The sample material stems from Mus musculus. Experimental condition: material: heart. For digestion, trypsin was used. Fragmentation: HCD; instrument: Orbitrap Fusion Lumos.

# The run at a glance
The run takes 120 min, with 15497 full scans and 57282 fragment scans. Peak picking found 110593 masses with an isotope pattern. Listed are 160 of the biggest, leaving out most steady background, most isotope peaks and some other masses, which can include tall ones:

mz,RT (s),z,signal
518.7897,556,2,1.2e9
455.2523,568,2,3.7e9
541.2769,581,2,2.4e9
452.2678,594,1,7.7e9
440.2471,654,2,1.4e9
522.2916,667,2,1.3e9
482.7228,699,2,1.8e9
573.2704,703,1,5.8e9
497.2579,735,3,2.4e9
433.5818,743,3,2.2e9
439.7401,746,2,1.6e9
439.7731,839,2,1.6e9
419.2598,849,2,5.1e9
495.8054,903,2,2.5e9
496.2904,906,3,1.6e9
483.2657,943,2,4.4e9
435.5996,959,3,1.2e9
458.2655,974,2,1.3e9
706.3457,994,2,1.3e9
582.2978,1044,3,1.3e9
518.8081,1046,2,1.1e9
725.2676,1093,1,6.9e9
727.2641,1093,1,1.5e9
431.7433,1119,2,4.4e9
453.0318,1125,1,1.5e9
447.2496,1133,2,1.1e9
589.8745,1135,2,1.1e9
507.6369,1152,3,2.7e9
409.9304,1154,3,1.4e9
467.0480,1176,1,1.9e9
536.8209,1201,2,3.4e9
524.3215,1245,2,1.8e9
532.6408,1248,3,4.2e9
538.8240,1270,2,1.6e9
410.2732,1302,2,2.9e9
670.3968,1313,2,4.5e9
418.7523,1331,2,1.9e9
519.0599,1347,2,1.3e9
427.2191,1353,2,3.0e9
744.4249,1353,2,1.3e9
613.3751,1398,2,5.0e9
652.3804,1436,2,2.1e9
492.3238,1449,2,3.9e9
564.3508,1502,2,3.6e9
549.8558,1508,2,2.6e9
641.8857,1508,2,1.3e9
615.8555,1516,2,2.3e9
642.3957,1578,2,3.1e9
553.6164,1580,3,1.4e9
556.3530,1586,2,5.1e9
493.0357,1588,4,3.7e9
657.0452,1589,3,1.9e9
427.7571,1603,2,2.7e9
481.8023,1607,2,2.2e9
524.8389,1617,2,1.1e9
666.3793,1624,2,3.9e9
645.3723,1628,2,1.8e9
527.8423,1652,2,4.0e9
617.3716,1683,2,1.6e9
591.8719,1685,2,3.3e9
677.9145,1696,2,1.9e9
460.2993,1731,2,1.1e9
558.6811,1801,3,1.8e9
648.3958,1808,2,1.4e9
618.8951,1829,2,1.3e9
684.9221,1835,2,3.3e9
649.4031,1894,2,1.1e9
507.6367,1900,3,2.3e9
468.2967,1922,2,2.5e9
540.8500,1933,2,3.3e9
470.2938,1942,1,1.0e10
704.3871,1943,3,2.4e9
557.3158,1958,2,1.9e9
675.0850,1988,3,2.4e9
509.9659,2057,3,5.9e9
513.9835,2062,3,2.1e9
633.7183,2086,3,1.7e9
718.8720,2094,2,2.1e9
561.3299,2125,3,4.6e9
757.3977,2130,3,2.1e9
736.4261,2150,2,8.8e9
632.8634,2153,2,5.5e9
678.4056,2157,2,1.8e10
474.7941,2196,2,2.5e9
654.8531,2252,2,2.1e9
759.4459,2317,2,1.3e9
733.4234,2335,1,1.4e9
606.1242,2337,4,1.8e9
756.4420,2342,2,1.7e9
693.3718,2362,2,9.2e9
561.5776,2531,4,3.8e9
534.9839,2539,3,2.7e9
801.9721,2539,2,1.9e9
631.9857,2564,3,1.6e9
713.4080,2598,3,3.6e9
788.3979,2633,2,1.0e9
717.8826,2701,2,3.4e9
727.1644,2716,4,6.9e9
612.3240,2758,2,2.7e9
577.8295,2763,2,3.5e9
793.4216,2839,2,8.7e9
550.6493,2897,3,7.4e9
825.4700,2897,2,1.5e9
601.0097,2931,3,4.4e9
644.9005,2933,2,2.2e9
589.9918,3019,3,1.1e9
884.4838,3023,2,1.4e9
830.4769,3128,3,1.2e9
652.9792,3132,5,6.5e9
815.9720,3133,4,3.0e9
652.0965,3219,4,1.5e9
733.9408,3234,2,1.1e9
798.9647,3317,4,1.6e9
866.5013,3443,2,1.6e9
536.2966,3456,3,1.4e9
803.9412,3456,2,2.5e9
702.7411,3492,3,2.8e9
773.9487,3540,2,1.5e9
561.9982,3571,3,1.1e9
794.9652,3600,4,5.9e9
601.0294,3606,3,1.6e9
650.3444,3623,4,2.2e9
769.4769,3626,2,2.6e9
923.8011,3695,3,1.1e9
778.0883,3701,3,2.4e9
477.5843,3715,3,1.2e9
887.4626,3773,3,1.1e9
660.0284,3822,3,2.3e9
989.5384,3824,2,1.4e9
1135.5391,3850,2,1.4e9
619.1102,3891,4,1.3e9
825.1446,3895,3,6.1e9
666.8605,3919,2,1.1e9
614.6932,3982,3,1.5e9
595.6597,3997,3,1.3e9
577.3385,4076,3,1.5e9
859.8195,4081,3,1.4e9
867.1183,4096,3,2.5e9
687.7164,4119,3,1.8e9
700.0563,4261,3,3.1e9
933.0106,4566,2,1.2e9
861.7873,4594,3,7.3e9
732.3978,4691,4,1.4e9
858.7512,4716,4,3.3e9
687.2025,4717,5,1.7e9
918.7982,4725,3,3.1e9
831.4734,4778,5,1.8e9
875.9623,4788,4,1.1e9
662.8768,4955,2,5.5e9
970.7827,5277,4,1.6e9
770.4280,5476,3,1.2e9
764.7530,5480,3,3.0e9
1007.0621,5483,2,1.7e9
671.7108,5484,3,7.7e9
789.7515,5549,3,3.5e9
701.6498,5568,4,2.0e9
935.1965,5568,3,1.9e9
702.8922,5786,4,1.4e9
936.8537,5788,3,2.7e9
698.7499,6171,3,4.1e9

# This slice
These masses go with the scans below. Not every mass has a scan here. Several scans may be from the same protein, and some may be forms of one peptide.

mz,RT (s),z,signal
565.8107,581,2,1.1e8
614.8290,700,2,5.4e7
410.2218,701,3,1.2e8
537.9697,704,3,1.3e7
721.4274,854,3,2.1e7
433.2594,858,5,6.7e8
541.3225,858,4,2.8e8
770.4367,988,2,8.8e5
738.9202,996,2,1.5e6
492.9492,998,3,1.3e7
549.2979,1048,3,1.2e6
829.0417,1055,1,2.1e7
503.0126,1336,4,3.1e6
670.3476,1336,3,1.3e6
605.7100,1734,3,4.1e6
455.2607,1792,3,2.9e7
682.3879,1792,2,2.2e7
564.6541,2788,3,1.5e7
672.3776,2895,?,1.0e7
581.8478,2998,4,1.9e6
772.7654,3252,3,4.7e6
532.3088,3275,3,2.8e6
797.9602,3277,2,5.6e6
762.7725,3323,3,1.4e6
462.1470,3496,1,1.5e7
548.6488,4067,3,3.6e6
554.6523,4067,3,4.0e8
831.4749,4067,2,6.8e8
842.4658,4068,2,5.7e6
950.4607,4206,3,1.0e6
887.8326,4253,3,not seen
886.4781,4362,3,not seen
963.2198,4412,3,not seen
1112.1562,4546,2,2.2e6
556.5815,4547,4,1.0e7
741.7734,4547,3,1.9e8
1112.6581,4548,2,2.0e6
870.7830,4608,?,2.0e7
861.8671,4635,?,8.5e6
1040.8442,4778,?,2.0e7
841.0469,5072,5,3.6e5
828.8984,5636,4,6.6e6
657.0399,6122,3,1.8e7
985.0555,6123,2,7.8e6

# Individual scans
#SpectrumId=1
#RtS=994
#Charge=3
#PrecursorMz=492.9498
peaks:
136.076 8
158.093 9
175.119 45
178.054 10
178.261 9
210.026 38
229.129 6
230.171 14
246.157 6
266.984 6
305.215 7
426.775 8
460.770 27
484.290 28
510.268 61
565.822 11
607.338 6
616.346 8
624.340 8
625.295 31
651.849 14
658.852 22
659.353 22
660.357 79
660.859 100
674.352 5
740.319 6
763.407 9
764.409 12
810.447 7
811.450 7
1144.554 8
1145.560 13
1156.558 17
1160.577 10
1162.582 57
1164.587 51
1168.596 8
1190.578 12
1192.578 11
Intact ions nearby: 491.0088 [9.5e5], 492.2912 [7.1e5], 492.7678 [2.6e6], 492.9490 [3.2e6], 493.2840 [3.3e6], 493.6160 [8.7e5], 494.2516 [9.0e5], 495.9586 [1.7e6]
Assignment: (+304.21)-K(+304.21)DDYTAR (confident)
Source protein: Glutathione synthetase (Gss, P51855)
Peaks accounted for: 175.119 y1 | 246.157 y2 | 510.268 y4 | 625.295 y5 | 740.319 y6 | 426.775 b2++ | 484.290 b3++ | 565.822 b4++ | 616.346 b5++ | 158.093 y1-NH3 | 229.129 y2-NH3 | 607.338 b5-H2O++ | 136.076 imm. Y | 305.215 whole tag

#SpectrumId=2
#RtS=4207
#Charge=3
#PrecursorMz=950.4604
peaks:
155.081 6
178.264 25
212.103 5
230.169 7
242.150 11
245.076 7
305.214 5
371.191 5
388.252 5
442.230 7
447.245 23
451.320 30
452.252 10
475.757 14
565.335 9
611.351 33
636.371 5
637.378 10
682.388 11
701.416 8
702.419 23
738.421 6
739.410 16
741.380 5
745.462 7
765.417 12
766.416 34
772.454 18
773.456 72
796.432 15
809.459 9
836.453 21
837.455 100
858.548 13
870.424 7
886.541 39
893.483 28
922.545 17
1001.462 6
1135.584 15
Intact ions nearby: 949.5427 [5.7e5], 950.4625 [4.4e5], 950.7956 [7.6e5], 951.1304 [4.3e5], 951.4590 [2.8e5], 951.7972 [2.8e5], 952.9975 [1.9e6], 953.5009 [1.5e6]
Assignment: LQEALDAEMLEDEAGVGGAGPGGAC(+57.02)K(+304.21) (confident)
Source protein: Heterogeneous nuclear ribonucleoprotein U-like protein 2 (Hnrnpul2, Q00PI9)
Peaks accounted for: 451.320 y1 | 611.351 y2 | 682.388 y3 | 739.410 y4 | 796.432 y5 | 893.483 y6 | 447.245 y6++ | 475.757 y7++ | 1135.584 y10 | 242.150 b2 | 371.191 b3 | 442.230 b4 | 741.380 b7 | 870.424 b8 | 1001.462 b9 | 212.103 int(GPG) | 305.214 whole tag

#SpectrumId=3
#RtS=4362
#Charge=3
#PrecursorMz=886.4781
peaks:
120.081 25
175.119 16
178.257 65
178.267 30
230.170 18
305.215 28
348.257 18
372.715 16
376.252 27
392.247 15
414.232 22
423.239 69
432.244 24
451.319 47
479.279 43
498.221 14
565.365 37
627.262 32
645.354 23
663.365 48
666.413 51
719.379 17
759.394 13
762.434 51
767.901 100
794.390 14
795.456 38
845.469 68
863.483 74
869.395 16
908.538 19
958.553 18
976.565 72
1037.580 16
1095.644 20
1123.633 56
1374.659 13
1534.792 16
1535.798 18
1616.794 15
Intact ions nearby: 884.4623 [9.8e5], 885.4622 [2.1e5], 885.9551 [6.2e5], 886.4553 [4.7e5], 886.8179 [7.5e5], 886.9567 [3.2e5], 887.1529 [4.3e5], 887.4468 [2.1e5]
Assignment: (+304.21)-SSPSVTLFPPSSEELETNK(+304.21) (confident)
Source protein: Ig lambda-1 chain C region (P01843)
Peaks accounted for: 451.319 y1 | 565.365 y2 | 666.413 y3 | 795.456 y4 | 908.538 y5 | 1037.580 y6 | 719.379 y10++ | 1534.792 y11 | 767.901 y11++ | 392.247 b1 | 479.279 b2 | 663.365 b4 | 762.434 b5 | 863.483 b6 | 976.565 b7 | 1123.633 b8 | 759.394 y11-NH3++ | 645.354 b4-H2O | 845.469 b6-H2O | 958.553 b7-H2O | 1095.644 a8 | 498.221 int(PPSSE) | 627.262 int(PPSSEE) | 120.081 imm. F | 305.215 whole tag | 1535.798 y11 iso1

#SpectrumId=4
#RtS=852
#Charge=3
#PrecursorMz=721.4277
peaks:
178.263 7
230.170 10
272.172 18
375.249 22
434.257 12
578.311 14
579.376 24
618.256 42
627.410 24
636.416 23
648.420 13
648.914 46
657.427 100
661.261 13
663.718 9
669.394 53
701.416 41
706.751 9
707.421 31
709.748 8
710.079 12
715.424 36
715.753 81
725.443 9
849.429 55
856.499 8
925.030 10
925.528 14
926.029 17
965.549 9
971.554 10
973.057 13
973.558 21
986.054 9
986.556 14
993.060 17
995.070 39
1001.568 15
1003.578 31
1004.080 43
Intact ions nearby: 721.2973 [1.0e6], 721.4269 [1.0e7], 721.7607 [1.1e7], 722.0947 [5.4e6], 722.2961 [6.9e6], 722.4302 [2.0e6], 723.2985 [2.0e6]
Assignment: (+304.21)-ESAAADK(+304.21)RPTVRPR (fairly confident)
Source protein: NADH dehydrogenase [ubiquinone] iron-sulfur protein 3, mitochondrial (Ndufs3, Q9DCT2)
Peaks accounted for: 272.172 y2 | 725.443 y6 | 657.427 y8++ | 434.257 b1 | 849.429 b6 | 648.420 y8-H2O++ | 648.914 y8-NH3++ | 856.499 y13-NH3++ | 715.424 p-H2O+++ | 715.753 p-NH3+++

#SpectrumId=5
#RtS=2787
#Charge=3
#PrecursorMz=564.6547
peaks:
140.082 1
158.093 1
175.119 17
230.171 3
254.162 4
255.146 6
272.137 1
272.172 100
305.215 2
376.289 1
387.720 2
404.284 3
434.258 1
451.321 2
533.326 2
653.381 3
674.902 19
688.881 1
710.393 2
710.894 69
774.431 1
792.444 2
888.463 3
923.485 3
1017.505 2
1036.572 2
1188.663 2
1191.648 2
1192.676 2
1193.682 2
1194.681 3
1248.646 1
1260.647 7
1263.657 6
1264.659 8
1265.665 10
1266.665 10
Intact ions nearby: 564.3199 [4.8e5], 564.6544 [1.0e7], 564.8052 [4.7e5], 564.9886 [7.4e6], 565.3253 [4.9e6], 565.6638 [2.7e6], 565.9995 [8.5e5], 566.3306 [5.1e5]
Assignment: (+304.21)-VEGTTMLIRDPR (confident)
Source protein: Iron-sulfur cluster assembly factor IBA57, mitochondrial (Iba57, Q8CAK1)
Peaks accounted for: 175.119 y1 | 272.172 y2 | 404.284 b1 | 533.326 b2 | 792.444 b5 | 923.485 b6 | 1036.572 b7 | 653.381 b9++ | 710.894 b10++ | 158.093 y1-NH3 | 254.162 y2-H2O | 255.146 y2-NH3 | 774.431 b5-H2O | 376.289 a1 | 272.137 int(RD) | 305.215 whole tag

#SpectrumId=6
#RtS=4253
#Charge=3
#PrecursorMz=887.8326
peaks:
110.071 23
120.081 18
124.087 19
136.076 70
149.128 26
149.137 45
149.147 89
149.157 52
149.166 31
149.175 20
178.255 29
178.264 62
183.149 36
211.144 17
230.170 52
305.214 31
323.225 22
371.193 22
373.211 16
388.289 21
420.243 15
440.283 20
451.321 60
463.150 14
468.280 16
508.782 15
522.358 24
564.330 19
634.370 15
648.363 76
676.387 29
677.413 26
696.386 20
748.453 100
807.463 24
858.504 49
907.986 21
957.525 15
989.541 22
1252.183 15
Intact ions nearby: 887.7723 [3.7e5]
Assignment: (+304.21)-DLYQEWK(+304.21)ENVPEAK(+304.21) (fairly confident)
Source protein: Kinesin-like protein KIF13A (Kif13a, Q9EQW7)
Peaks accounted for: 451.321 y1 | 522.358 y2 | 748.453 y4 | 420.243 b1 | 696.386 b3 | 907.986 b9++ | 957.525 b10++ | 634.370 y3-NH3 | 136.076 imm. Y | 305.214 whole tag

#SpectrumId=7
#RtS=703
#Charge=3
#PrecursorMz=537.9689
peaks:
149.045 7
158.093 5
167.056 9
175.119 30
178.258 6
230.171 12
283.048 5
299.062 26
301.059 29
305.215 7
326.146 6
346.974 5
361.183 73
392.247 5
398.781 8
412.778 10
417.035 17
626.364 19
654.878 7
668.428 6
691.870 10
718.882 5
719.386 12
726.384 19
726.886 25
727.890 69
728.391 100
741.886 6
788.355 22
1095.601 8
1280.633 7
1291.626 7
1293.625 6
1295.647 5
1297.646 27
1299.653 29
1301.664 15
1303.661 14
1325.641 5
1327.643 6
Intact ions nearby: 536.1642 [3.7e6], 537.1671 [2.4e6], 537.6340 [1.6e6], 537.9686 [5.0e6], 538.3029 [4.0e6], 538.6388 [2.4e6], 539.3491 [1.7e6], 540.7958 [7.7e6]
Assignment: (+304.21)-SK(+304.21)PAGSDGER (confident)
Source protein: Heterogeneous nuclear ribonucleoprotein U-like protein 2 (Hnrnpul2, Q00PI9)
Peaks accounted for: 175.119 y1 | 361.183 y3 | 788.355 y8 | 392.247 b1 | 412.778 b2++ | 626.364 b7++ | 654.878 b8++ | 158.093 y1-NH3 | 305.215 whole tag

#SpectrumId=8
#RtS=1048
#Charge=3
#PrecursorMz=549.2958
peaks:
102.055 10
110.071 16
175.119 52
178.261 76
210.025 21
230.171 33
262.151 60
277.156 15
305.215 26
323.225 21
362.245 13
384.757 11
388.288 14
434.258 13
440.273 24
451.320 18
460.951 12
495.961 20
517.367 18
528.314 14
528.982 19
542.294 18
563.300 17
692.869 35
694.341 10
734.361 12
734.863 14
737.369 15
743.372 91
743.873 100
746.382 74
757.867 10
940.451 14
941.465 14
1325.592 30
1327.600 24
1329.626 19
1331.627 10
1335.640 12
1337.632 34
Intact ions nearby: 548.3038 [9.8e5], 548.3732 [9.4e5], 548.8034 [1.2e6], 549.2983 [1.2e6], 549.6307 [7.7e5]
Assignment: (+304.21)-EEMEK(+304.21)ESR (confident)
Source protein: Actin-binding LIM protein 1 (Ablim1, Q8K4G5)
Peaks accounted for: 175.119 y1 | 262.151 y2 | 542.294 y6++ | 434.258 b1 | 563.300 b2 | 694.341 b3 | 692.869 b6++ | 102.055 imm. E | 305.215 whole tag

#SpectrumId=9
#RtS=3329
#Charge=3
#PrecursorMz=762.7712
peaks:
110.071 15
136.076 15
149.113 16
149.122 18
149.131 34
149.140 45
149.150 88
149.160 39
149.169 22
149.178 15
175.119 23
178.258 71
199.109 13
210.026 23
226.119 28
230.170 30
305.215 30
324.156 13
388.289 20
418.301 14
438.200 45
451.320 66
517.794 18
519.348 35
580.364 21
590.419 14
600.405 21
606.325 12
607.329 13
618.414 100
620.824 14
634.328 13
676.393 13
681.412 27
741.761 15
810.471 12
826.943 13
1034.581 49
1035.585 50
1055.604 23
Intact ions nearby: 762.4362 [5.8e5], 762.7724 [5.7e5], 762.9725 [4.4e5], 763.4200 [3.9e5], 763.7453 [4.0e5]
Assignment: (+304.21)-LTVPPENPVPQQTEK(+304.21) with an M+1 precursor (confident)
Source protein: Myocardial zonula adherens protein (Myzap, Q3UIJ9)
Peaks accounted for: 451.320 y1 | 580.364 y2 | 681.412 y3 | 1034.581 y6 | 517.794 y6++ | 418.301 b1 | 519.348 b2 | 618.414 b3 | 1055.604 b7 | 600.405 b3-H2O | 590.419 a3 | 324.156 int(PPE) | 438.200 int(PPEN) | 305.215 whole tag | 1035.585 y6 iso1

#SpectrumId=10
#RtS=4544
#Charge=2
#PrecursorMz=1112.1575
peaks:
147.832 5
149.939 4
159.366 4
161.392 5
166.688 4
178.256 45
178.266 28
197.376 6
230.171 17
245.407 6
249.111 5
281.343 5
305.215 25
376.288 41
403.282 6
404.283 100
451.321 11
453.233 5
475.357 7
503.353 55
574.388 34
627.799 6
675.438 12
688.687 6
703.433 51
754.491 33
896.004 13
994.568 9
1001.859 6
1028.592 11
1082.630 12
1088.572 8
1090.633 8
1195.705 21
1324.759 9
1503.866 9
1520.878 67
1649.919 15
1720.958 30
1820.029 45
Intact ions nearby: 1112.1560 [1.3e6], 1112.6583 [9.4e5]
Assignment: (+304.21)-VVAEPVELAQEFRK(+304.21) (confident)
Source protein: NADH dehydrogenase [ubiquinone] iron-sulfur protein 3, mitochondrial (Ndufs3, Q9DCT2)
Peaks accounted for: 451.321 y1 | 754.491 y3 | 1082.630 y6 | 1195.705 y7 | 1324.759 y8 | 1520.878 y10 | 1649.919 y11 | 1720.958 y12 | 1820.029 y13 | 404.283 b1 | 503.353 b2 | 574.388 b3 | 703.433 b4 | 1028.592 b7 | 994.568 y5-NH3 | 376.288 a1 | 475.357 a2 | 675.438 a4 | 305.215 whole tag

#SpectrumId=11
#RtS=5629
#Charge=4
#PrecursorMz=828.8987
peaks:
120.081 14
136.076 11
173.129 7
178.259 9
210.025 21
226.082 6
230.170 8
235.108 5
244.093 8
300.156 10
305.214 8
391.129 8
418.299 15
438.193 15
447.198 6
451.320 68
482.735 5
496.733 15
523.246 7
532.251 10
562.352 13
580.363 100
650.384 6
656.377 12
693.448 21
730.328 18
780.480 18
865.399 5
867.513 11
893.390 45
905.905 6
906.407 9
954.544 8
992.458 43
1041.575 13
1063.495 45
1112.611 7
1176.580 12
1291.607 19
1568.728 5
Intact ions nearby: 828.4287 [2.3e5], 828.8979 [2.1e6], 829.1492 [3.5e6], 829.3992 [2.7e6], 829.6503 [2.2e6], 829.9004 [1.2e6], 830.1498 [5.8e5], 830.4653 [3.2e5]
Assignment: no reliable match

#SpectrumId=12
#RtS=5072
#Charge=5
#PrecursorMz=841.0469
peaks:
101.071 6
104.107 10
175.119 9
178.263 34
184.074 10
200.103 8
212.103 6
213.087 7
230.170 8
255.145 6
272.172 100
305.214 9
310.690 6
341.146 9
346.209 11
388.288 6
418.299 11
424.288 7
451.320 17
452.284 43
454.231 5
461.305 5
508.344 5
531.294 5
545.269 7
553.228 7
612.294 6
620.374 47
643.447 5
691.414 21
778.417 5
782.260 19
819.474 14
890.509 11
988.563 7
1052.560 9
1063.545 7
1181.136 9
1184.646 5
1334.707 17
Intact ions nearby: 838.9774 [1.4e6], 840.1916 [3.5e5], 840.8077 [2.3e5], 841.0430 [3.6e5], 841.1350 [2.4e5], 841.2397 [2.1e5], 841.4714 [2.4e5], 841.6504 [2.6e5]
Assignment: (+304.21)-FPAAQAPDPNEIPK(+304.21)IETDHWPGPPSLAAVGTDPR with an M+1 precursor (leaning); or (+304.21)-FPAAQAPDPN(+0.98)EIPK(+304.21)IETDHWPGPPSLAAVGTDPR (doubtful)
Source protein: Actin-binding LIM protein 1 (Ablim1, Q8K4G5)
Peaks accounted for (first sequence): 175.119 y1 | 272.172 y2 | 545.269 y5 | 1334.707 y14 | 452.284 b1 | 620.374 b3 | 691.414 b4 | 819.474 b5 | 890.509 b6 | 255.145 y2-NH3 | 424.288 a1 | 200.103 int(AQ) | 212.103 int(PN) | 213.087 int(PD) | 341.146 int(PNE) | 454.231 int(PNEI) | 553.228 int(PDPNE) | 643.447 int(IPK(+304.21)) | 988.563 int(PK(+304.21)IETD) | 101.071 imm. Q | 305.214 whole tag

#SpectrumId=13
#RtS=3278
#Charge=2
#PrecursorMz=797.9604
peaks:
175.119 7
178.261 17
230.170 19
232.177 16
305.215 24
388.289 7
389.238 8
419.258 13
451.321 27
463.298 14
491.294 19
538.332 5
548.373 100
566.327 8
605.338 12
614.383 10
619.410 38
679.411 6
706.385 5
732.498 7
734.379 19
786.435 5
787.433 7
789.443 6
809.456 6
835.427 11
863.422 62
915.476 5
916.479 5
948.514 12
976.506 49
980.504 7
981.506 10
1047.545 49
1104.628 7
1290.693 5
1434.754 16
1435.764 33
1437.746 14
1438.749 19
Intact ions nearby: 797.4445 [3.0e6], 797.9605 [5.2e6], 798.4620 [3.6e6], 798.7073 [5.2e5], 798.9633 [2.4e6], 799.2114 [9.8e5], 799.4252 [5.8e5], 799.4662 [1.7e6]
Assignment: (+304.21)-WNEEIAPK(+304.21) (confident)
Source protein: Phosphoglycerate mutase 2 (Pgam2, O70250)
Peaks accounted for: 451.321 y1 | 548.373 y2 | 619.410 y3 | 732.498 y4 | 1104.628 y7 | 491.294 b1 | 605.338 b2 | 734.379 b3 | 863.422 b4 | 976.506 b5 | 1047.545 b6 | 463.298 a1 | 706.385 a3 | 835.427 a4 | 948.514 a5 | 789.443 p-NH3++ | 305.215 whole tag

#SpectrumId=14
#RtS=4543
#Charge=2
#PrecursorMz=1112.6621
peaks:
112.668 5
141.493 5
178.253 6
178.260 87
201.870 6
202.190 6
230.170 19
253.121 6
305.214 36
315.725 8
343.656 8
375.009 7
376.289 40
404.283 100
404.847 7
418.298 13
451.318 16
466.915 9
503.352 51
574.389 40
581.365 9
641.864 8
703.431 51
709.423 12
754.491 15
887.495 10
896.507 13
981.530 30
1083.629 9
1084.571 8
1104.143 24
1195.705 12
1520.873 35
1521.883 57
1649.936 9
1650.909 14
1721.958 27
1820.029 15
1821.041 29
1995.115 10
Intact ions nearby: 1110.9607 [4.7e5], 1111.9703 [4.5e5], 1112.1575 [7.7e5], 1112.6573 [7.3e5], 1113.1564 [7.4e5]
Assignment: (+304.21)-VVAEPVELAQEFRK(+304.21) with an M+1 precursor (confident)
Source protein: NADH dehydrogenase [ubiquinone] iron-sulfur protein 3, mitochondrial (Ndufs3, Q9DCT2)
Peaks accounted for: 451.318 y1 | 754.491 y3 | 1195.705 y7 | 1520.873 y10 | 1649.936 y11 | 1820.029 y13 | 404.283 b1 | 503.352 b2 | 574.389 b3 | 703.431 b4 | 376.289 a1 | 305.214 whole tag | 1521.883 y10 iso1 | 1821.041 y13 iso1

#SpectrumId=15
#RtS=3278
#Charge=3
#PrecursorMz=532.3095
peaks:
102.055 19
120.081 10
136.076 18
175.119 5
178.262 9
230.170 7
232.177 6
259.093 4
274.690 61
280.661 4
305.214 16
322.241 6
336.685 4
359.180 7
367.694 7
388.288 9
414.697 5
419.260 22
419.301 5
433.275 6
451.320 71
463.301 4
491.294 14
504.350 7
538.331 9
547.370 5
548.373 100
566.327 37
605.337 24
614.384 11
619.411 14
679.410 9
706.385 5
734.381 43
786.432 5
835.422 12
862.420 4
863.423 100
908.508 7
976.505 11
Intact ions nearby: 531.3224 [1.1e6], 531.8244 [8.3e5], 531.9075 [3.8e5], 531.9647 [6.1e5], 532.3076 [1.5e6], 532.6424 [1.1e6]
Same neutral mass as scan 13, in a different charge state and at about the same time. The peaks in common include that scan's b1, b2, b3, b4, b5, y1, y2 and y3.
Assignment: (+304.21)-WNEEIAPK(+304.21) (confident)
Source protein: Phosphoglycerate mutase 2 (Pgam2, O70250)
Peaks accounted for: 451.320 y1 | 548.373 y2 | 274.690 y2++ | 619.411 y3 | 491.294 b1 | 605.337 b2 | 734.381 b3 | 863.423 b4 | 976.505 b5 | 463.301 a1 | 706.385 a3 | 835.422 a4 | 259.093 int(EE) | 102.055 imm. E | 305.214 whole tag

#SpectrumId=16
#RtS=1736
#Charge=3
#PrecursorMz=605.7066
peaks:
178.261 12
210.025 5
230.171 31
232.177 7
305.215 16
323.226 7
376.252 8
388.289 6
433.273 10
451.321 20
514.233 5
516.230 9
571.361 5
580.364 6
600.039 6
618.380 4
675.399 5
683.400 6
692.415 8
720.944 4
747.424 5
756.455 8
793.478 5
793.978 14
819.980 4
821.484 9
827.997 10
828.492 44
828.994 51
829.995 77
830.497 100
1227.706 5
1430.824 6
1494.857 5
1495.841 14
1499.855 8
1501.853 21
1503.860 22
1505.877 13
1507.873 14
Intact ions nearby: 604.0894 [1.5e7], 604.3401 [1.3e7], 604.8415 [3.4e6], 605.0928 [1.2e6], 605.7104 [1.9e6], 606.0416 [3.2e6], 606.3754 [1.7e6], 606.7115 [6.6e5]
Assignment: (+304.21)-AIEEANK(+304.21)K(+304.21) (fairly confident)
Source protein: Myocardial zonula adherens protein (Myzap, Q3UIJ9)
Peaks accounted for: 451.321 y1 | 376.252 b1 | 618.380 b3 | 747.424 b4 | 600.039 p-NH3+++ | 305.215 whole tag

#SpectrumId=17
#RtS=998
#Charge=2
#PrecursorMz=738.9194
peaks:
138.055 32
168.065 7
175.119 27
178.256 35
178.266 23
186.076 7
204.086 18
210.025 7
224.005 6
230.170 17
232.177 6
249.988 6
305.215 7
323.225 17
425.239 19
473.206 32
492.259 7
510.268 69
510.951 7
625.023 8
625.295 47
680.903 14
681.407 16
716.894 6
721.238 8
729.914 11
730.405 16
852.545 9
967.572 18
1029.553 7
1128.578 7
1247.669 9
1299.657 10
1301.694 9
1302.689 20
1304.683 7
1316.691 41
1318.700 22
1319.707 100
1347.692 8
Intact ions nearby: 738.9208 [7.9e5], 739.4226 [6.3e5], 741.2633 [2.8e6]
The same neutral mass as scan 1, at another charge and at about the same time. Recurring here: scan 1's y1, y4 and y5.
Assignment: (+304.21)-K(+304.21)DDYTAR (leaning)
Source protein: Glutathione synthetase (Gss, P51855), if the peptide is right
Peaks accounted for: 175.119 y1 | 510.268 y4 | 625.295 y5 | 852.545 b2 | 967.572 b3 | 492.259 y4-H2O | 729.914 p-H2O++ | 730.405 p-NH3++ | 305.215 whole tag

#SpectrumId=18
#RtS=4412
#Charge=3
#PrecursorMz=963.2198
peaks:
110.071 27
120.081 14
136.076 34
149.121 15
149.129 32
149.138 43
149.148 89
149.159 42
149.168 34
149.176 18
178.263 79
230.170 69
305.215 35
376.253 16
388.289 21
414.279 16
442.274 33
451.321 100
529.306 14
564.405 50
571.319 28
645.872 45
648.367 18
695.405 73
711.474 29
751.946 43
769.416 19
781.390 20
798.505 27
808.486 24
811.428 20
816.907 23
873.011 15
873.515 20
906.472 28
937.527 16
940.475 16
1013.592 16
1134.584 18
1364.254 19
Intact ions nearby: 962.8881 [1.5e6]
Assignment: (+304.21)-HSAEK(+304.21)EVLLEETNSFLK(+304.21) with an M+1 precursor (confident)
Source protein: Myocardial zonula adherens protein (Myzap, Q3UIJ9)
Peaks accounted for: 451.321 y1 | 564.405 y2 | 711.474 y3 | 798.505 y4 | 1013.592 y6 | 442.274 b1 | 529.306 b2 | 645.872 b6++ | 695.405 b7++ | 751.946 b8++ | 808.486 b9++ | 873.011 b10++ | 937.527 b11++ | 414.279 a1 | 110.071 imm. H | 120.081 imm. F | 305.215 whole tag | 873.515 b10++ iso1

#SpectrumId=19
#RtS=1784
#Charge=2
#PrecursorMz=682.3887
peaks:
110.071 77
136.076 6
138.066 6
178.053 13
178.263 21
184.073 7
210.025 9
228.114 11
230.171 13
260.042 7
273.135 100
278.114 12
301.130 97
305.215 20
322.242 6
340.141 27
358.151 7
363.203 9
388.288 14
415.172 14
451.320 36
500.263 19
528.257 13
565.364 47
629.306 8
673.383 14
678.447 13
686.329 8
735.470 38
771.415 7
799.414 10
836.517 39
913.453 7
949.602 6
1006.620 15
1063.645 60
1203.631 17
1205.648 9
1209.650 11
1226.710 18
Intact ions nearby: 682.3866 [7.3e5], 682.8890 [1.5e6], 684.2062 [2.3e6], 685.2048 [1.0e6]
Assignment: HYGGLTGLNK(+304.21) (confident)
Source protein: Phosphoglycerate mutase 2 (Pgam2, O70250) (or a close relative)
Peaks accounted for: 451.320 y1 | 565.364 y2 | 678.447 y3 | 735.470 y4 | 836.517 y5 | 949.602 y6 | 1006.620 y7 | 1063.645 y8 | 1226.710 y9 | 301.130 b2 | 358.151 b3 | 415.172 b4 | 528.257 b5 | 629.306 b6 | 686.329 b7 | 799.414 b8 | 913.453 b9 | 340.141 b3-H2O | 273.135 a2 | 500.263 a5 | 771.415 a8 | 673.383 p-H2O++ | 278.114 int(YGG) | 110.071 imm. H | 136.076 imm. Y | 305.215 whole tag

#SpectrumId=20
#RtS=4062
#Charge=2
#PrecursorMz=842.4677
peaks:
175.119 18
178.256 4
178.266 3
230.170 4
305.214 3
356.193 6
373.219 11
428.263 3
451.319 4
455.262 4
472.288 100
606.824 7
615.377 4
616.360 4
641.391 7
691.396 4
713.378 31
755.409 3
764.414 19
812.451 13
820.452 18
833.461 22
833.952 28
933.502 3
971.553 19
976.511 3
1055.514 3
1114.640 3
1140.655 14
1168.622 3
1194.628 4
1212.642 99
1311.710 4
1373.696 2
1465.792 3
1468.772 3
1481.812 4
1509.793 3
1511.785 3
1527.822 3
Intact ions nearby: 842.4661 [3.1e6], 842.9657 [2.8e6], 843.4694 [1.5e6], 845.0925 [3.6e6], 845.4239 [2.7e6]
Assignment: (+304.21)-SLADLTAVDVPTR with a sodium ion in place of a proton (+21.982 Da) (unlocalised) (tentative)
Source protein: NADH dehydrogenase [ubiquinone] iron-sulfur protein 3, mitochondrial (Ndufs3, Q9DCT2), if the peptide is right
Peaks accounted for: 175.119 y1 | 373.219 y3 | 472.288 y4 | 971.553 y9 | 713.378 b4 | 1212.642 b9 | 1311.710 b10 | 356.193 y3-NH3 | 455.262 y4-NH3 | 1194.628 b9-H2O | 833.461 p-H2O++ | 833.952 p-NH3++ | 305.214 whole tag

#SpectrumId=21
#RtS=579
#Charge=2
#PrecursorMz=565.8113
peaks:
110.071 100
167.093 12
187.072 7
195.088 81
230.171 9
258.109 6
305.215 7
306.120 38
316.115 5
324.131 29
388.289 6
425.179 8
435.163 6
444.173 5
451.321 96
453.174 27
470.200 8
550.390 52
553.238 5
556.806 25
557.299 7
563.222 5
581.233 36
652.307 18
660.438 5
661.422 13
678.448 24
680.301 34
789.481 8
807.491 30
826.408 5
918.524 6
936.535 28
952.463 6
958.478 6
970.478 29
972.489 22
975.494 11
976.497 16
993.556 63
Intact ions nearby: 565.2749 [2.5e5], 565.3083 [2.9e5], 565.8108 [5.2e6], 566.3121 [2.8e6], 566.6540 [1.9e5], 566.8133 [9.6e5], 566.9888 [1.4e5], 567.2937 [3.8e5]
Assignment: HGEEQVK(+304.21) (confident)
Source protein: Phosphoglycerate mutase 2 (Pgam2, O70250)
Peaks accounted for: 451.321 y1 | 550.390 y2 | 678.448 y3 | 807.491 y4 | 936.535 y5 | 993.556 y6 | 195.088 b2 | 324.131 b3 | 453.174 b4 | 581.233 b5 | 680.301 b6 | 660.438 y3-H2O | 661.422 y3-NH3 | 789.481 y4-H2O | 918.524 y5-H2O | 306.120 b3-H2O | 435.163 b4-H2O | 563.222 b5-H2O | 167.093 a2 | 425.179 a4 | 553.238 a5 | 652.307 a6 | 556.806 p-H2O++ | 557.299 p-NH3++ | 187.072 int(GE) | 258.109 int(EQ) | 316.115 int(GEE) | 444.173 int(GEEQ) | 110.071 imm. H | 305.215 whole tag

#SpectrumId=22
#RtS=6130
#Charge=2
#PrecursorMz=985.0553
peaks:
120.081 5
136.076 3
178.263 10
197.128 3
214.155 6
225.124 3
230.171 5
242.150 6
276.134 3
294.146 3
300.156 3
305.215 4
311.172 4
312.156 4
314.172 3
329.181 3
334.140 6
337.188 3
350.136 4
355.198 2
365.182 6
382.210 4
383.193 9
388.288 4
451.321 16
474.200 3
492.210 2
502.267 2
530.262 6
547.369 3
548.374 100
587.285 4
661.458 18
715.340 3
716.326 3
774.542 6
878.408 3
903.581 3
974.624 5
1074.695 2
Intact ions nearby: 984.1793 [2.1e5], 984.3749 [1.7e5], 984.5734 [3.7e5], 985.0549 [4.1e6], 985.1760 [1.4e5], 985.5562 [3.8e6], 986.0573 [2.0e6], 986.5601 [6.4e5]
Assignment: QLSAFGEYVAEILPK(+304.21) (confident)
Source protein: NADH dehydrogenase [ubiquinone] iron-sulfur protein 3, mitochondrial (Ndufs3, Q9DCT2)
Peaks accounted for: 451.321 y1 | 548.374 y2 | 661.458 y3 | 774.542 y4 | 903.581 y5 | 974.624 y6 | 242.150 b2 | 329.181 b3 | 225.124 b2-NH3 | 311.172 b3-H2O | 312.156 b3-NH3 | 382.210 b4-H2O | 383.193 b4-NH3 | 530.262 b5-NH3 | 587.285 b6-NH3 | 715.340 b7-H2O | 716.326 b7-NH3 | 878.408 b8-H2O | 214.155 a2 | 276.134 int(AFG) | 300.156 int(VAE) | 314.172 int(AEI) | 334.140 int(FGE) | 350.136 int(GEY) | 120.081 imm. F | 136.076 imm. Y | 305.215 whole tag

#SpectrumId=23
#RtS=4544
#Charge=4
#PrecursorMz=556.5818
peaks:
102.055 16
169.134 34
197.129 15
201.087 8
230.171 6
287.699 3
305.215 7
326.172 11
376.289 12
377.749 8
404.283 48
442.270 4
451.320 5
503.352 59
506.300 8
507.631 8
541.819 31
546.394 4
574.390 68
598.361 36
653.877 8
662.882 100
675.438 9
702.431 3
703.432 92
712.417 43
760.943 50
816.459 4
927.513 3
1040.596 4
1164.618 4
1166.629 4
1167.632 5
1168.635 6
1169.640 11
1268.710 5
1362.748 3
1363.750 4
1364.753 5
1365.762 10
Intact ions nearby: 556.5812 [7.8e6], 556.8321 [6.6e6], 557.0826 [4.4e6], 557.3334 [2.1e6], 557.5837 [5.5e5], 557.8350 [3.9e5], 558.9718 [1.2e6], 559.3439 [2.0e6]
The same neutral mass as scan 10, in a different charge state and at about the same time. Recurring here: that scan's b1, b2, b3, b4 and y1.
Assignment: (+304.21)-VVAEPVELAQEFRK(+304.21) (confident)
Source protein: NADH dehydrogenase [ubiquinone] iron-sulfur protein 3, mitochondrial (Ndufs3, Q9DCT2)
Peaks accounted for: 451.320 y1 | 377.749 y3++ | 442.270 y4++ | 506.300 y5++ | 541.819 y6++ | 598.361 y7++ | 662.882 y8++ | 712.417 y9++ | 760.943 y10++ | 507.631 y10+++ | 404.283 b1 | 503.352 b2 | 574.390 b3 | 703.432 b4 | 653.877 y8-H2O++ | 816.459 y11-H2O++ | 376.289 a1 | 546.394 a3 | 675.438 a4 | 169.134 int(PV-CO) | 197.129 int(PV) | 201.087 int(AE) | 326.172 int(EPV) | 102.055 imm. E | 305.215 whole tag

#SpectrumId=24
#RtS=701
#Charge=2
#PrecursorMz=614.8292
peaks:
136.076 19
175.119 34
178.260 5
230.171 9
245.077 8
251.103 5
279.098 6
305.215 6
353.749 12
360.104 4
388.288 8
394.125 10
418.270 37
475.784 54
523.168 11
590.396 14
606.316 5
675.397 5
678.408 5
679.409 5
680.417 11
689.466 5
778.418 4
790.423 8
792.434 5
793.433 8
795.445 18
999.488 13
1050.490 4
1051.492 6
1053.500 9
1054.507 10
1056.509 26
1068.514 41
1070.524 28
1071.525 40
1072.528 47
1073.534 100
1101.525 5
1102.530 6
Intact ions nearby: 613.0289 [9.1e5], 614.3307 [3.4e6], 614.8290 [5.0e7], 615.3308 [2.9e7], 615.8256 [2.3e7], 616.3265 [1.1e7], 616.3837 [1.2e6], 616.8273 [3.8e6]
Assignment: YDDEVK(+304.21)R (fairly confident)
Source protein: NADH dehydrogenase [ubiquinone] iron-sulfur protein 3, mitochondrial (Ndufs3, Q9DCT2)
Peaks accounted for: 175.119 y1 | 418.270 y4++ | 475.784 y5++ | 279.098 b2 | 394.125 b3 | 523.168 b4 | 590.396 y2-NH3 | 689.466 y3-NH3 | 251.103 a2 | 606.316 p-NH3++ | 360.104 int(DDE) | 136.076 imm. Y | 305.215 whole tag

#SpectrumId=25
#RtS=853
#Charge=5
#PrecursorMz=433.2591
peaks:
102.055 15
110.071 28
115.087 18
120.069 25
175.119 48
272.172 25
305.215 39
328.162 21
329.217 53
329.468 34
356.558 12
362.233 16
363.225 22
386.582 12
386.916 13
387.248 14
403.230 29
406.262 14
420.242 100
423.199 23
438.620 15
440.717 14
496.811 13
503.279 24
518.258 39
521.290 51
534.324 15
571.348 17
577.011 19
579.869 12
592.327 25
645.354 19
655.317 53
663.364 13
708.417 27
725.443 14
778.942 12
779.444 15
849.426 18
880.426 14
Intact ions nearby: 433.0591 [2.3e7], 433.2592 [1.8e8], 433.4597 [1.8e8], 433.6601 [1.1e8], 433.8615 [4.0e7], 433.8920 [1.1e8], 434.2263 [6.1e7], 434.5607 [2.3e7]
Same neutral mass as scan 4, in a different charge state and at about the same time. Recurring here: that scan's b6, y2 and y6.
Assignment: (+304.21)-ESAAADK(+304.21)RPTVRPR (confident)
Source protein: NADH dehydrogenase [ubiquinone] iron-sulfur protein 3, mitochondrial (Ndufs3, Q9DCT2)
Peaks accounted for: 175.119 y1 | 272.172 y2 | 725.443 y6 | 363.225 y6++ | 438.620 y8+++ | 577.011 y13+++ | 521.290 b2 | 592.327 b3 | 663.364 b4 | 849.426 b6 | 708.417 y6-NH3 | 503.279 b2-H2O | 645.354 b4-H2O | 406.262 a1 | 102.055 imm. E | 305.215 whole tag
Further peaks fit a co-eluting peptide: (+304.21)-DPQHDLDR [z=3] - 403.230 y3 | 518.258 y4 | 655.317 y5 | 880.426 y7

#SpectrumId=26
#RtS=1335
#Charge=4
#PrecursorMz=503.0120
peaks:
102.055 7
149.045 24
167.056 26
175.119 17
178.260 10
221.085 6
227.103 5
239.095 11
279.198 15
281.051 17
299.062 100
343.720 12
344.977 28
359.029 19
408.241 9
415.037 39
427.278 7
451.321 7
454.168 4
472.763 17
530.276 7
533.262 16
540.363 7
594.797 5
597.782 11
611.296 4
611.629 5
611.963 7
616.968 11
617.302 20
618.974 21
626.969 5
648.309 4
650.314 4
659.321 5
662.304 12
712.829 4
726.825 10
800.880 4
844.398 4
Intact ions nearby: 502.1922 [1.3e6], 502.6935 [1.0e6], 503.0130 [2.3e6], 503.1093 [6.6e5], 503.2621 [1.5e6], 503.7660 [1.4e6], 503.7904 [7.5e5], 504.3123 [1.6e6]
Assignment: (+304.21)-SSGREEDEEELLRR (confident)
Source protein: Actin-binding LIM protein 1 (Ablim1, Q8K4G5)
Peaks accounted for: 175.119 y1 | 279.198 y4++ | 343.720 y5++ | 408.241 y6++ | 472.763 y7++ | 530.276 y8++ | 594.797 y9++ | 659.321 y10++ | 533.262 b7++ | 597.782 b8++ | 662.304 b9++ | 726.825 b10++ | 427.278 y3-NH3 | 540.363 y4-NH3 | 650.314 y10-H2O++ | 800.880 y13-NH3++ | 102.055 imm. E

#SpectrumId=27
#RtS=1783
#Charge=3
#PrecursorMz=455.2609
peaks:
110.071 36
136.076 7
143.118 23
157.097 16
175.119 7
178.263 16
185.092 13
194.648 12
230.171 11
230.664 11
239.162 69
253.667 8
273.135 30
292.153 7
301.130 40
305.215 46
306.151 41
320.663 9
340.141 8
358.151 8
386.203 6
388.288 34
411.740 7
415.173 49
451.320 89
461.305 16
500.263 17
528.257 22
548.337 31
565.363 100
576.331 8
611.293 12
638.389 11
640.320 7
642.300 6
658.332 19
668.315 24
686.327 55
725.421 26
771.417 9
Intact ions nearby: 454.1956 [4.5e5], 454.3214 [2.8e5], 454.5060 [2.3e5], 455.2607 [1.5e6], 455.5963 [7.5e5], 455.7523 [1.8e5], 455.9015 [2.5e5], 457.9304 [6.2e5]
Same neutral mass as scan 19, at another charge and at about the same time. The peaks in common include that scan's b2, b3, b4, b5, b7, y1 and y2.
Assignment: HYGGLTGLNK(+304.21) (confident)
Source protein: Phosphoglycerate mutase 2 (Pgam2, O70250) (or a close relative)
Peaks accounted for: 451.320 y1 | 565.363 y2 | 301.130 b2 | 358.151 b3 | 415.173 b4 | 528.257 b5 | 686.327 b7 | 548.337 y2-NH3 | 340.141 b3-H2O | 611.293 b6-H2O | 306.151 b6-H2O++ | 668.315 b7-H2O | 273.135 a2 | 500.263 a5 | 658.332 a7 | 386.203 int(TGLN) | 110.071 imm. H | 136.076 imm. Y | 305.215 whole tag

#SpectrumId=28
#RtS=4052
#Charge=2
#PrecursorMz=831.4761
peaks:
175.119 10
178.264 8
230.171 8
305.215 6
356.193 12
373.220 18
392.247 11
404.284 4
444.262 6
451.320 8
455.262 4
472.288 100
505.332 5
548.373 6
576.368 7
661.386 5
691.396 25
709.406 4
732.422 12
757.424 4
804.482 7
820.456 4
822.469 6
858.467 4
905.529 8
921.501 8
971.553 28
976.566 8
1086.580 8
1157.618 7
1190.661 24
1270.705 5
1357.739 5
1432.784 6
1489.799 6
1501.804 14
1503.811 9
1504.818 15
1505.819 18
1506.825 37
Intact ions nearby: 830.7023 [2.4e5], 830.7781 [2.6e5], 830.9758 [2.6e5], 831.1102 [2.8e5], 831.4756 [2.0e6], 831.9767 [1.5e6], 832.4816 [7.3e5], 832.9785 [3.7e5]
Assignment: (+304.21)-SLADLTAVDVPTR (confident)
Source protein: NADH dehydrogenase [ubiquinone] iron-sulfur protein 3, mitochondrial (Ndufs3, Q9DCT2)
Peaks accounted for: 175.119 y1 | 373.220 y3 | 472.288 y4 | 757.424 y7 | 858.467 y8 | 971.553 y9 | 1086.580 y10 | 1157.618 y11 | 1270.705 y12 | 392.247 b1 | 505.332 b2 | 576.368 b3 | 691.396 b4 | 804.482 b5 | 905.529 b6 | 976.566 b7 | 1190.661 b9 | 356.193 y3-NH3 | 455.262 y4-NH3 | 548.373 a3 | 822.469 p-H2O++ | 305.215 whole tag

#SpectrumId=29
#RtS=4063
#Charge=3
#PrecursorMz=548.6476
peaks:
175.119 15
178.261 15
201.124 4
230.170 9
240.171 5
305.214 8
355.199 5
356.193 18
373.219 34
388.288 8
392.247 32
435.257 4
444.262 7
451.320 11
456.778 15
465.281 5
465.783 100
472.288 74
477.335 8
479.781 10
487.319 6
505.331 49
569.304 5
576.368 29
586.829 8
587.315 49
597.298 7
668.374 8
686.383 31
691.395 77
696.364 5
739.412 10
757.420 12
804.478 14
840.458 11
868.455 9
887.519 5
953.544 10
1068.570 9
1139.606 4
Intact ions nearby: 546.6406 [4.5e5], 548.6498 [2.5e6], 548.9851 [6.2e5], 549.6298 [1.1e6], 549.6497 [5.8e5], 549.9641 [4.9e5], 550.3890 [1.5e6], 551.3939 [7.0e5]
Against scan 28, this peptide measures about 18.02 Da lighter. Shared peaks include scan 28's b2, b3, b4, b5, y1, y3, y4 and y7. Moved by the same mass: scan 28's b6 to 887.519, y8 to 840.458, y9 to 953.544, y10 to 1068.570, y11 to 1139.606.
Assignment: (+304.21)-SLADLT(-18.01)AVDVPTR (fairly confident)
Source protein: NADH dehydrogenase [ubiquinone] iron-sulfur protein 3, mitochondrial (Ndufs3, Q9DCT2)
Peaks accounted for: 175.119 y1 | 373.219 y3 | 472.288 y4 | 587.315 y5 | 686.383 y6 | 757.420 y7 | 840.458 y8 | 953.544 y9 | 1068.570 y10 | 1139.606 y11 | 392.247 b1 | 505.331 b2 | 576.368 b3 | 691.395 b4 | 804.478 b5 | 887.519 b6 | 356.193 y3-NH3 | 569.304 y5-H2O | 668.374 y6-H2O | 739.412 y7-H2O | 487.319 b2-H2O | 477.335 a2 | 305.214 whole tag

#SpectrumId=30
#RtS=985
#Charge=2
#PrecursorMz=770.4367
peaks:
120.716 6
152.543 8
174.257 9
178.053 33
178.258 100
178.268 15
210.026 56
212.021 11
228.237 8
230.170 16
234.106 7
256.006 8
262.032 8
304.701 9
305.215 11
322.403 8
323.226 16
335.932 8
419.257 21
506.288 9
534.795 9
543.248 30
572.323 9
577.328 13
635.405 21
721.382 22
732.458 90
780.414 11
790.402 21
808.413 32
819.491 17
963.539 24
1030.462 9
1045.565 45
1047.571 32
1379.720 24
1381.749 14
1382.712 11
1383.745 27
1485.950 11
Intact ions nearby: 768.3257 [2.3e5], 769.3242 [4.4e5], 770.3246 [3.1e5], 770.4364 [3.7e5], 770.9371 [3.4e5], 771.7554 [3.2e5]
Assignment: (+304.21)-NSAGSSPPSK(+304.21) (confident)
Source protein: Leukemia inhibitory factor receptor (Lifr, P42703)
Peaks accounted for: 635.405 y3 | 732.458 y4 | 819.491 y5 | 963.539 y7 | 419.257 b1 | 506.288 b2 | 577.328 b3 | 721.382 b5 | 808.413 b6 | 790.402 b6-H2O | 780.414 a6 | 305.215 whole tag

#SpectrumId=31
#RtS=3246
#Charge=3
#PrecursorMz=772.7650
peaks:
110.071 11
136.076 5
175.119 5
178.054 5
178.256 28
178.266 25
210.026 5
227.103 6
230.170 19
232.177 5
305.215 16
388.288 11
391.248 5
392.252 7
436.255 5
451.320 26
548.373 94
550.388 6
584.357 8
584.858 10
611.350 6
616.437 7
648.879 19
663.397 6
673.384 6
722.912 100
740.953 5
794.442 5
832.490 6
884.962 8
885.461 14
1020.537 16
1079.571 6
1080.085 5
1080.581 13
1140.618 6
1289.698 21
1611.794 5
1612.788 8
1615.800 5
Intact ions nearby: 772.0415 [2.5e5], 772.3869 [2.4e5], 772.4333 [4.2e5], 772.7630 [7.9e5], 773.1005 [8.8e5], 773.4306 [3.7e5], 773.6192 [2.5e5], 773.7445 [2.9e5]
Assignment: (+304.21)-MK(+304.21)GLEEPEMDPK(+304.21) (confident)
Source protein: Heterogeneous nuclear ribonucleoprotein U-like protein 2 (Hnrnpul2, Q00PI9)
Peaks accounted for: 451.320 y1 | 548.373 y2 | 663.397 y3 | 794.442 y4 | 1020.537 y6 | 436.255 b1 | 584.357 b5++ | 648.879 b6++ | 884.962 b10++ | 305.215 whole tag | 584.858 b5++ iso1 | 885.461 b10++ iso1

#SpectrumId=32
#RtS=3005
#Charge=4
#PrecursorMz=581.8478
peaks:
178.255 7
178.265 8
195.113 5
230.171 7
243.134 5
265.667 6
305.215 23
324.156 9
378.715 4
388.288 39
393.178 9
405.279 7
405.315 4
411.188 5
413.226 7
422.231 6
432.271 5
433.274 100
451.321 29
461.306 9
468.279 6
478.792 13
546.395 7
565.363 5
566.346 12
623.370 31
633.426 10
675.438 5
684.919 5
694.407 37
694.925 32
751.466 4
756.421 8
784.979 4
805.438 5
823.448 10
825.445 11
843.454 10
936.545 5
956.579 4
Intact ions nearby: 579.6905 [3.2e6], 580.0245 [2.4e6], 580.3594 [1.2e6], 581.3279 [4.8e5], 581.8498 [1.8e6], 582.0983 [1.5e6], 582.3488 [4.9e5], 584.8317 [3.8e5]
Assignment: (+304.21)-QPPESLK(+304.21)LEAGDK(+304.21) (confident)
Source protein: NADH dehydrogenase [ubiquinone] iron-sulfur protein 3, mitochondrial (Ndufs3, Q9DCT2)
Peaks accounted for: 451.321 y1 | 566.346 y2 | 623.370 y3 | 694.407 y4 | 823.448 y5 | 684.919 y7++ | 784.979 y9++ | 433.274 b1 | 756.421 b4 | 843.454 b5 | 694.925 b7++ | 751.466 b8++ | 805.438 y5-H2O | 825.445 b5-H2O | 405.279 a1 | 195.113 int(PP) | 243.134 int(LE) | 324.156 int(PPE) | 411.188 int(PPES) | 546.395 int(LK(+304.21)) | 633.426 int(SLK(+304.21)) | 675.438 int(K(+304.21)LE) | 956.579 int(PPESLK(+304.21)) | 305.215 whole tag

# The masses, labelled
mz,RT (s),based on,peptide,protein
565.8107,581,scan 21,HGEEQVK(+304.21),Pgam2
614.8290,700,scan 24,YDDEVK(+304.21)R,Ndufs3
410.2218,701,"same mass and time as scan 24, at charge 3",YDDEVK(+304.21)R,Ndufs3
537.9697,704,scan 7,(+304.21)-SK(+304.21)PAGSDGER,Hnrnpul2
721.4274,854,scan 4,(+304.21)-ESAAADK(+304.21)RPTVRPR,Ndufs3
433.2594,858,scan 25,(+304.21)-ESAAADK(+304.21)RPTVRPR,Ndufs3
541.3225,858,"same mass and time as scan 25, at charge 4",(+304.21)-ESAAADK(+304.21)RPTVRPR,Ndufs3
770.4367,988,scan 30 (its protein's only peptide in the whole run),(+304.21)-NSAGSSPPSK(+304.21),Lifr (rests on one peptide)
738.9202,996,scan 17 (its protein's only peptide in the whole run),(+304.21)-K(+304.21)DDYTAR (uncertain),"Gss, if the peptide is right (rests on one peptide)"
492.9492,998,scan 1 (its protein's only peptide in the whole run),(+304.21)-K(+304.21)DDYTAR,Gss (rests on one peptide)
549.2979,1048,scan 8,(+304.21)-EEMEK(+304.21)ESR,Ablim1
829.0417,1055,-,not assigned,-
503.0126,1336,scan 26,(+304.21)-SSGREEDEEELLRR,Ablim1
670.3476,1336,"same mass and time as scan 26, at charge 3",(+304.21)-SSGREEDEEELLRR,Ablim1
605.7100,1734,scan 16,(+304.21)-AIEEANK(+304.21)K(+304.21),Myzap
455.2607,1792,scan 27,HYGGLTGLNK(+304.21),Pgam2 (or a close relative)
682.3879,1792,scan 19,HYGGLTGLNK(+304.21),Pgam2 (or a close relative)
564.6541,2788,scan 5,(+304.21)-VEGTTMLIRDPR,Iba57
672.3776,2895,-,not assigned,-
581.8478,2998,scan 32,(+304.21)-QPPESLK(+304.21)LEAGDK(+304.21),Ndufs3
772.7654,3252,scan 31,(+304.21)-MK(+304.21)GLEEPEMDPK(+304.21),Hnrnpul2
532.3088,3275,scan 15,(+304.21)-WNEEIAPK(+304.21),Pgam2
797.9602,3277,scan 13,(+304.21)-WNEEIAPK(+304.21),Pgam2
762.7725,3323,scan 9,(+304.21)-LTVPPENPVPQQTEK(+304.21) with an M+1 precursor,Myzap
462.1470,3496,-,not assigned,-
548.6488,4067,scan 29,(+304.21)-SLADLT(-18.01)AVDVPTR,Ndufs3
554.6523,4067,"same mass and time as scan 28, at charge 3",(+304.21)-SLADLTAVDVPTR,Ndufs3
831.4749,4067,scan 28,(+304.21)-SLADLTAVDVPTR,Ndufs3
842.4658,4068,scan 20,(+304.21)-SLADLTAVDVPTR with a sodium ion in place of a proton (+21.982 Da) (unlocalised) (only a guess),"Ndufs3, if the peptide is right"
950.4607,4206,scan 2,LQEALDAEMLEDEAGVGGAGPGGAC(+57.02)K(+304.21),Hnrnpul2
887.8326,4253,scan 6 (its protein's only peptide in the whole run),(+304.21)-DLYQEWK(+304.21)ENVPEAK(+304.21),Kif13a (rests on one peptide)
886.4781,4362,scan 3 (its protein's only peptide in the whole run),(+304.21)-SSPSVTLFPPSSEELETNK(+304.21),Ig lambda-1 chain C region (P01843) (rests on one peptide)
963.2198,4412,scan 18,(+304.21)-HSAEK(+304.21)EVLLEETNSFLK(+304.21) with an M+1 precursor,Myzap
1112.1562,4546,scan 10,(+304.21)-VVAEPVELAQEFRK(+304.21),Ndufs3
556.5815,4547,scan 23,(+304.21)-VVAEPVELAQEFRK(+304.21),Ndufs3
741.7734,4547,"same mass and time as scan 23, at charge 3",(+304.21)-VVAEPVELAQEFRK(+304.21),Ndufs3
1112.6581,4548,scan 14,(+304.21)-VVAEPVELAQEFRK(+304.21) with an M+1 precursor,Ndufs3
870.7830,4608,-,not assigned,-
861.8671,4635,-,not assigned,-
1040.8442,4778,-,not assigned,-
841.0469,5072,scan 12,(+304.21)-FPAAQAPDPNEIPK(+304.21)IETDHWPGPPSLAAVGTDPR with an M+1 precursor (uncertain),Ablim1
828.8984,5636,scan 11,not assigned,-
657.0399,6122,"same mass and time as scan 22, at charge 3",QLSAFGEYVAEILPK(+304.21),Ndufs3
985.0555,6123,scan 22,QLSAFGEYVAEILPK(+304.21),Ndufs3

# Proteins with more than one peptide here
- Scans 2, 7 and 31: 3 peptides of Heterogeneous nuclear ribonucleoprotein U-like protein 2 (Hnrnpul2, Q00PI9). These scans cover residues 33-58, 186-195 and 493-504 of its 745 residues.
- Scans 4, 10, 14, 22, 23, 24, 25, 28, 29 and 32: 6 peptides of NADH dehydrogenase [ubiquinone] iron-sulfur protein 3, mitochondrial (Ndufs3, Q9DCT2). These scans cover residues 36-49, 56-70, 109-121, 211-231 and 246-258 of its 263 residues. Scan 20 may belong here too.
- Scans 8, 12 and 26: 3 peptides of Actin-binding LIM protein 1 (Ablim1, Q8K4G5). These scans cover residues 634-667, 670-683 and 705-712 of its 861 residues.
- Scans 9, 16 and 18: 3 peptides of Myocardial zonula adherens protein (Myzap, Q3UIJ9). These scans cover residues 33-47 and 260-284 of its 466 residues.
- Scans 13, 15, 19, 21 and 27: 3 peptides of Phosphoglycerate mutase 2 (Pgam2, O70250). These scans cover residues 91-100, 107-113 and 167-174 of its 253 residues. 1 of the peptides could also come from a close relative.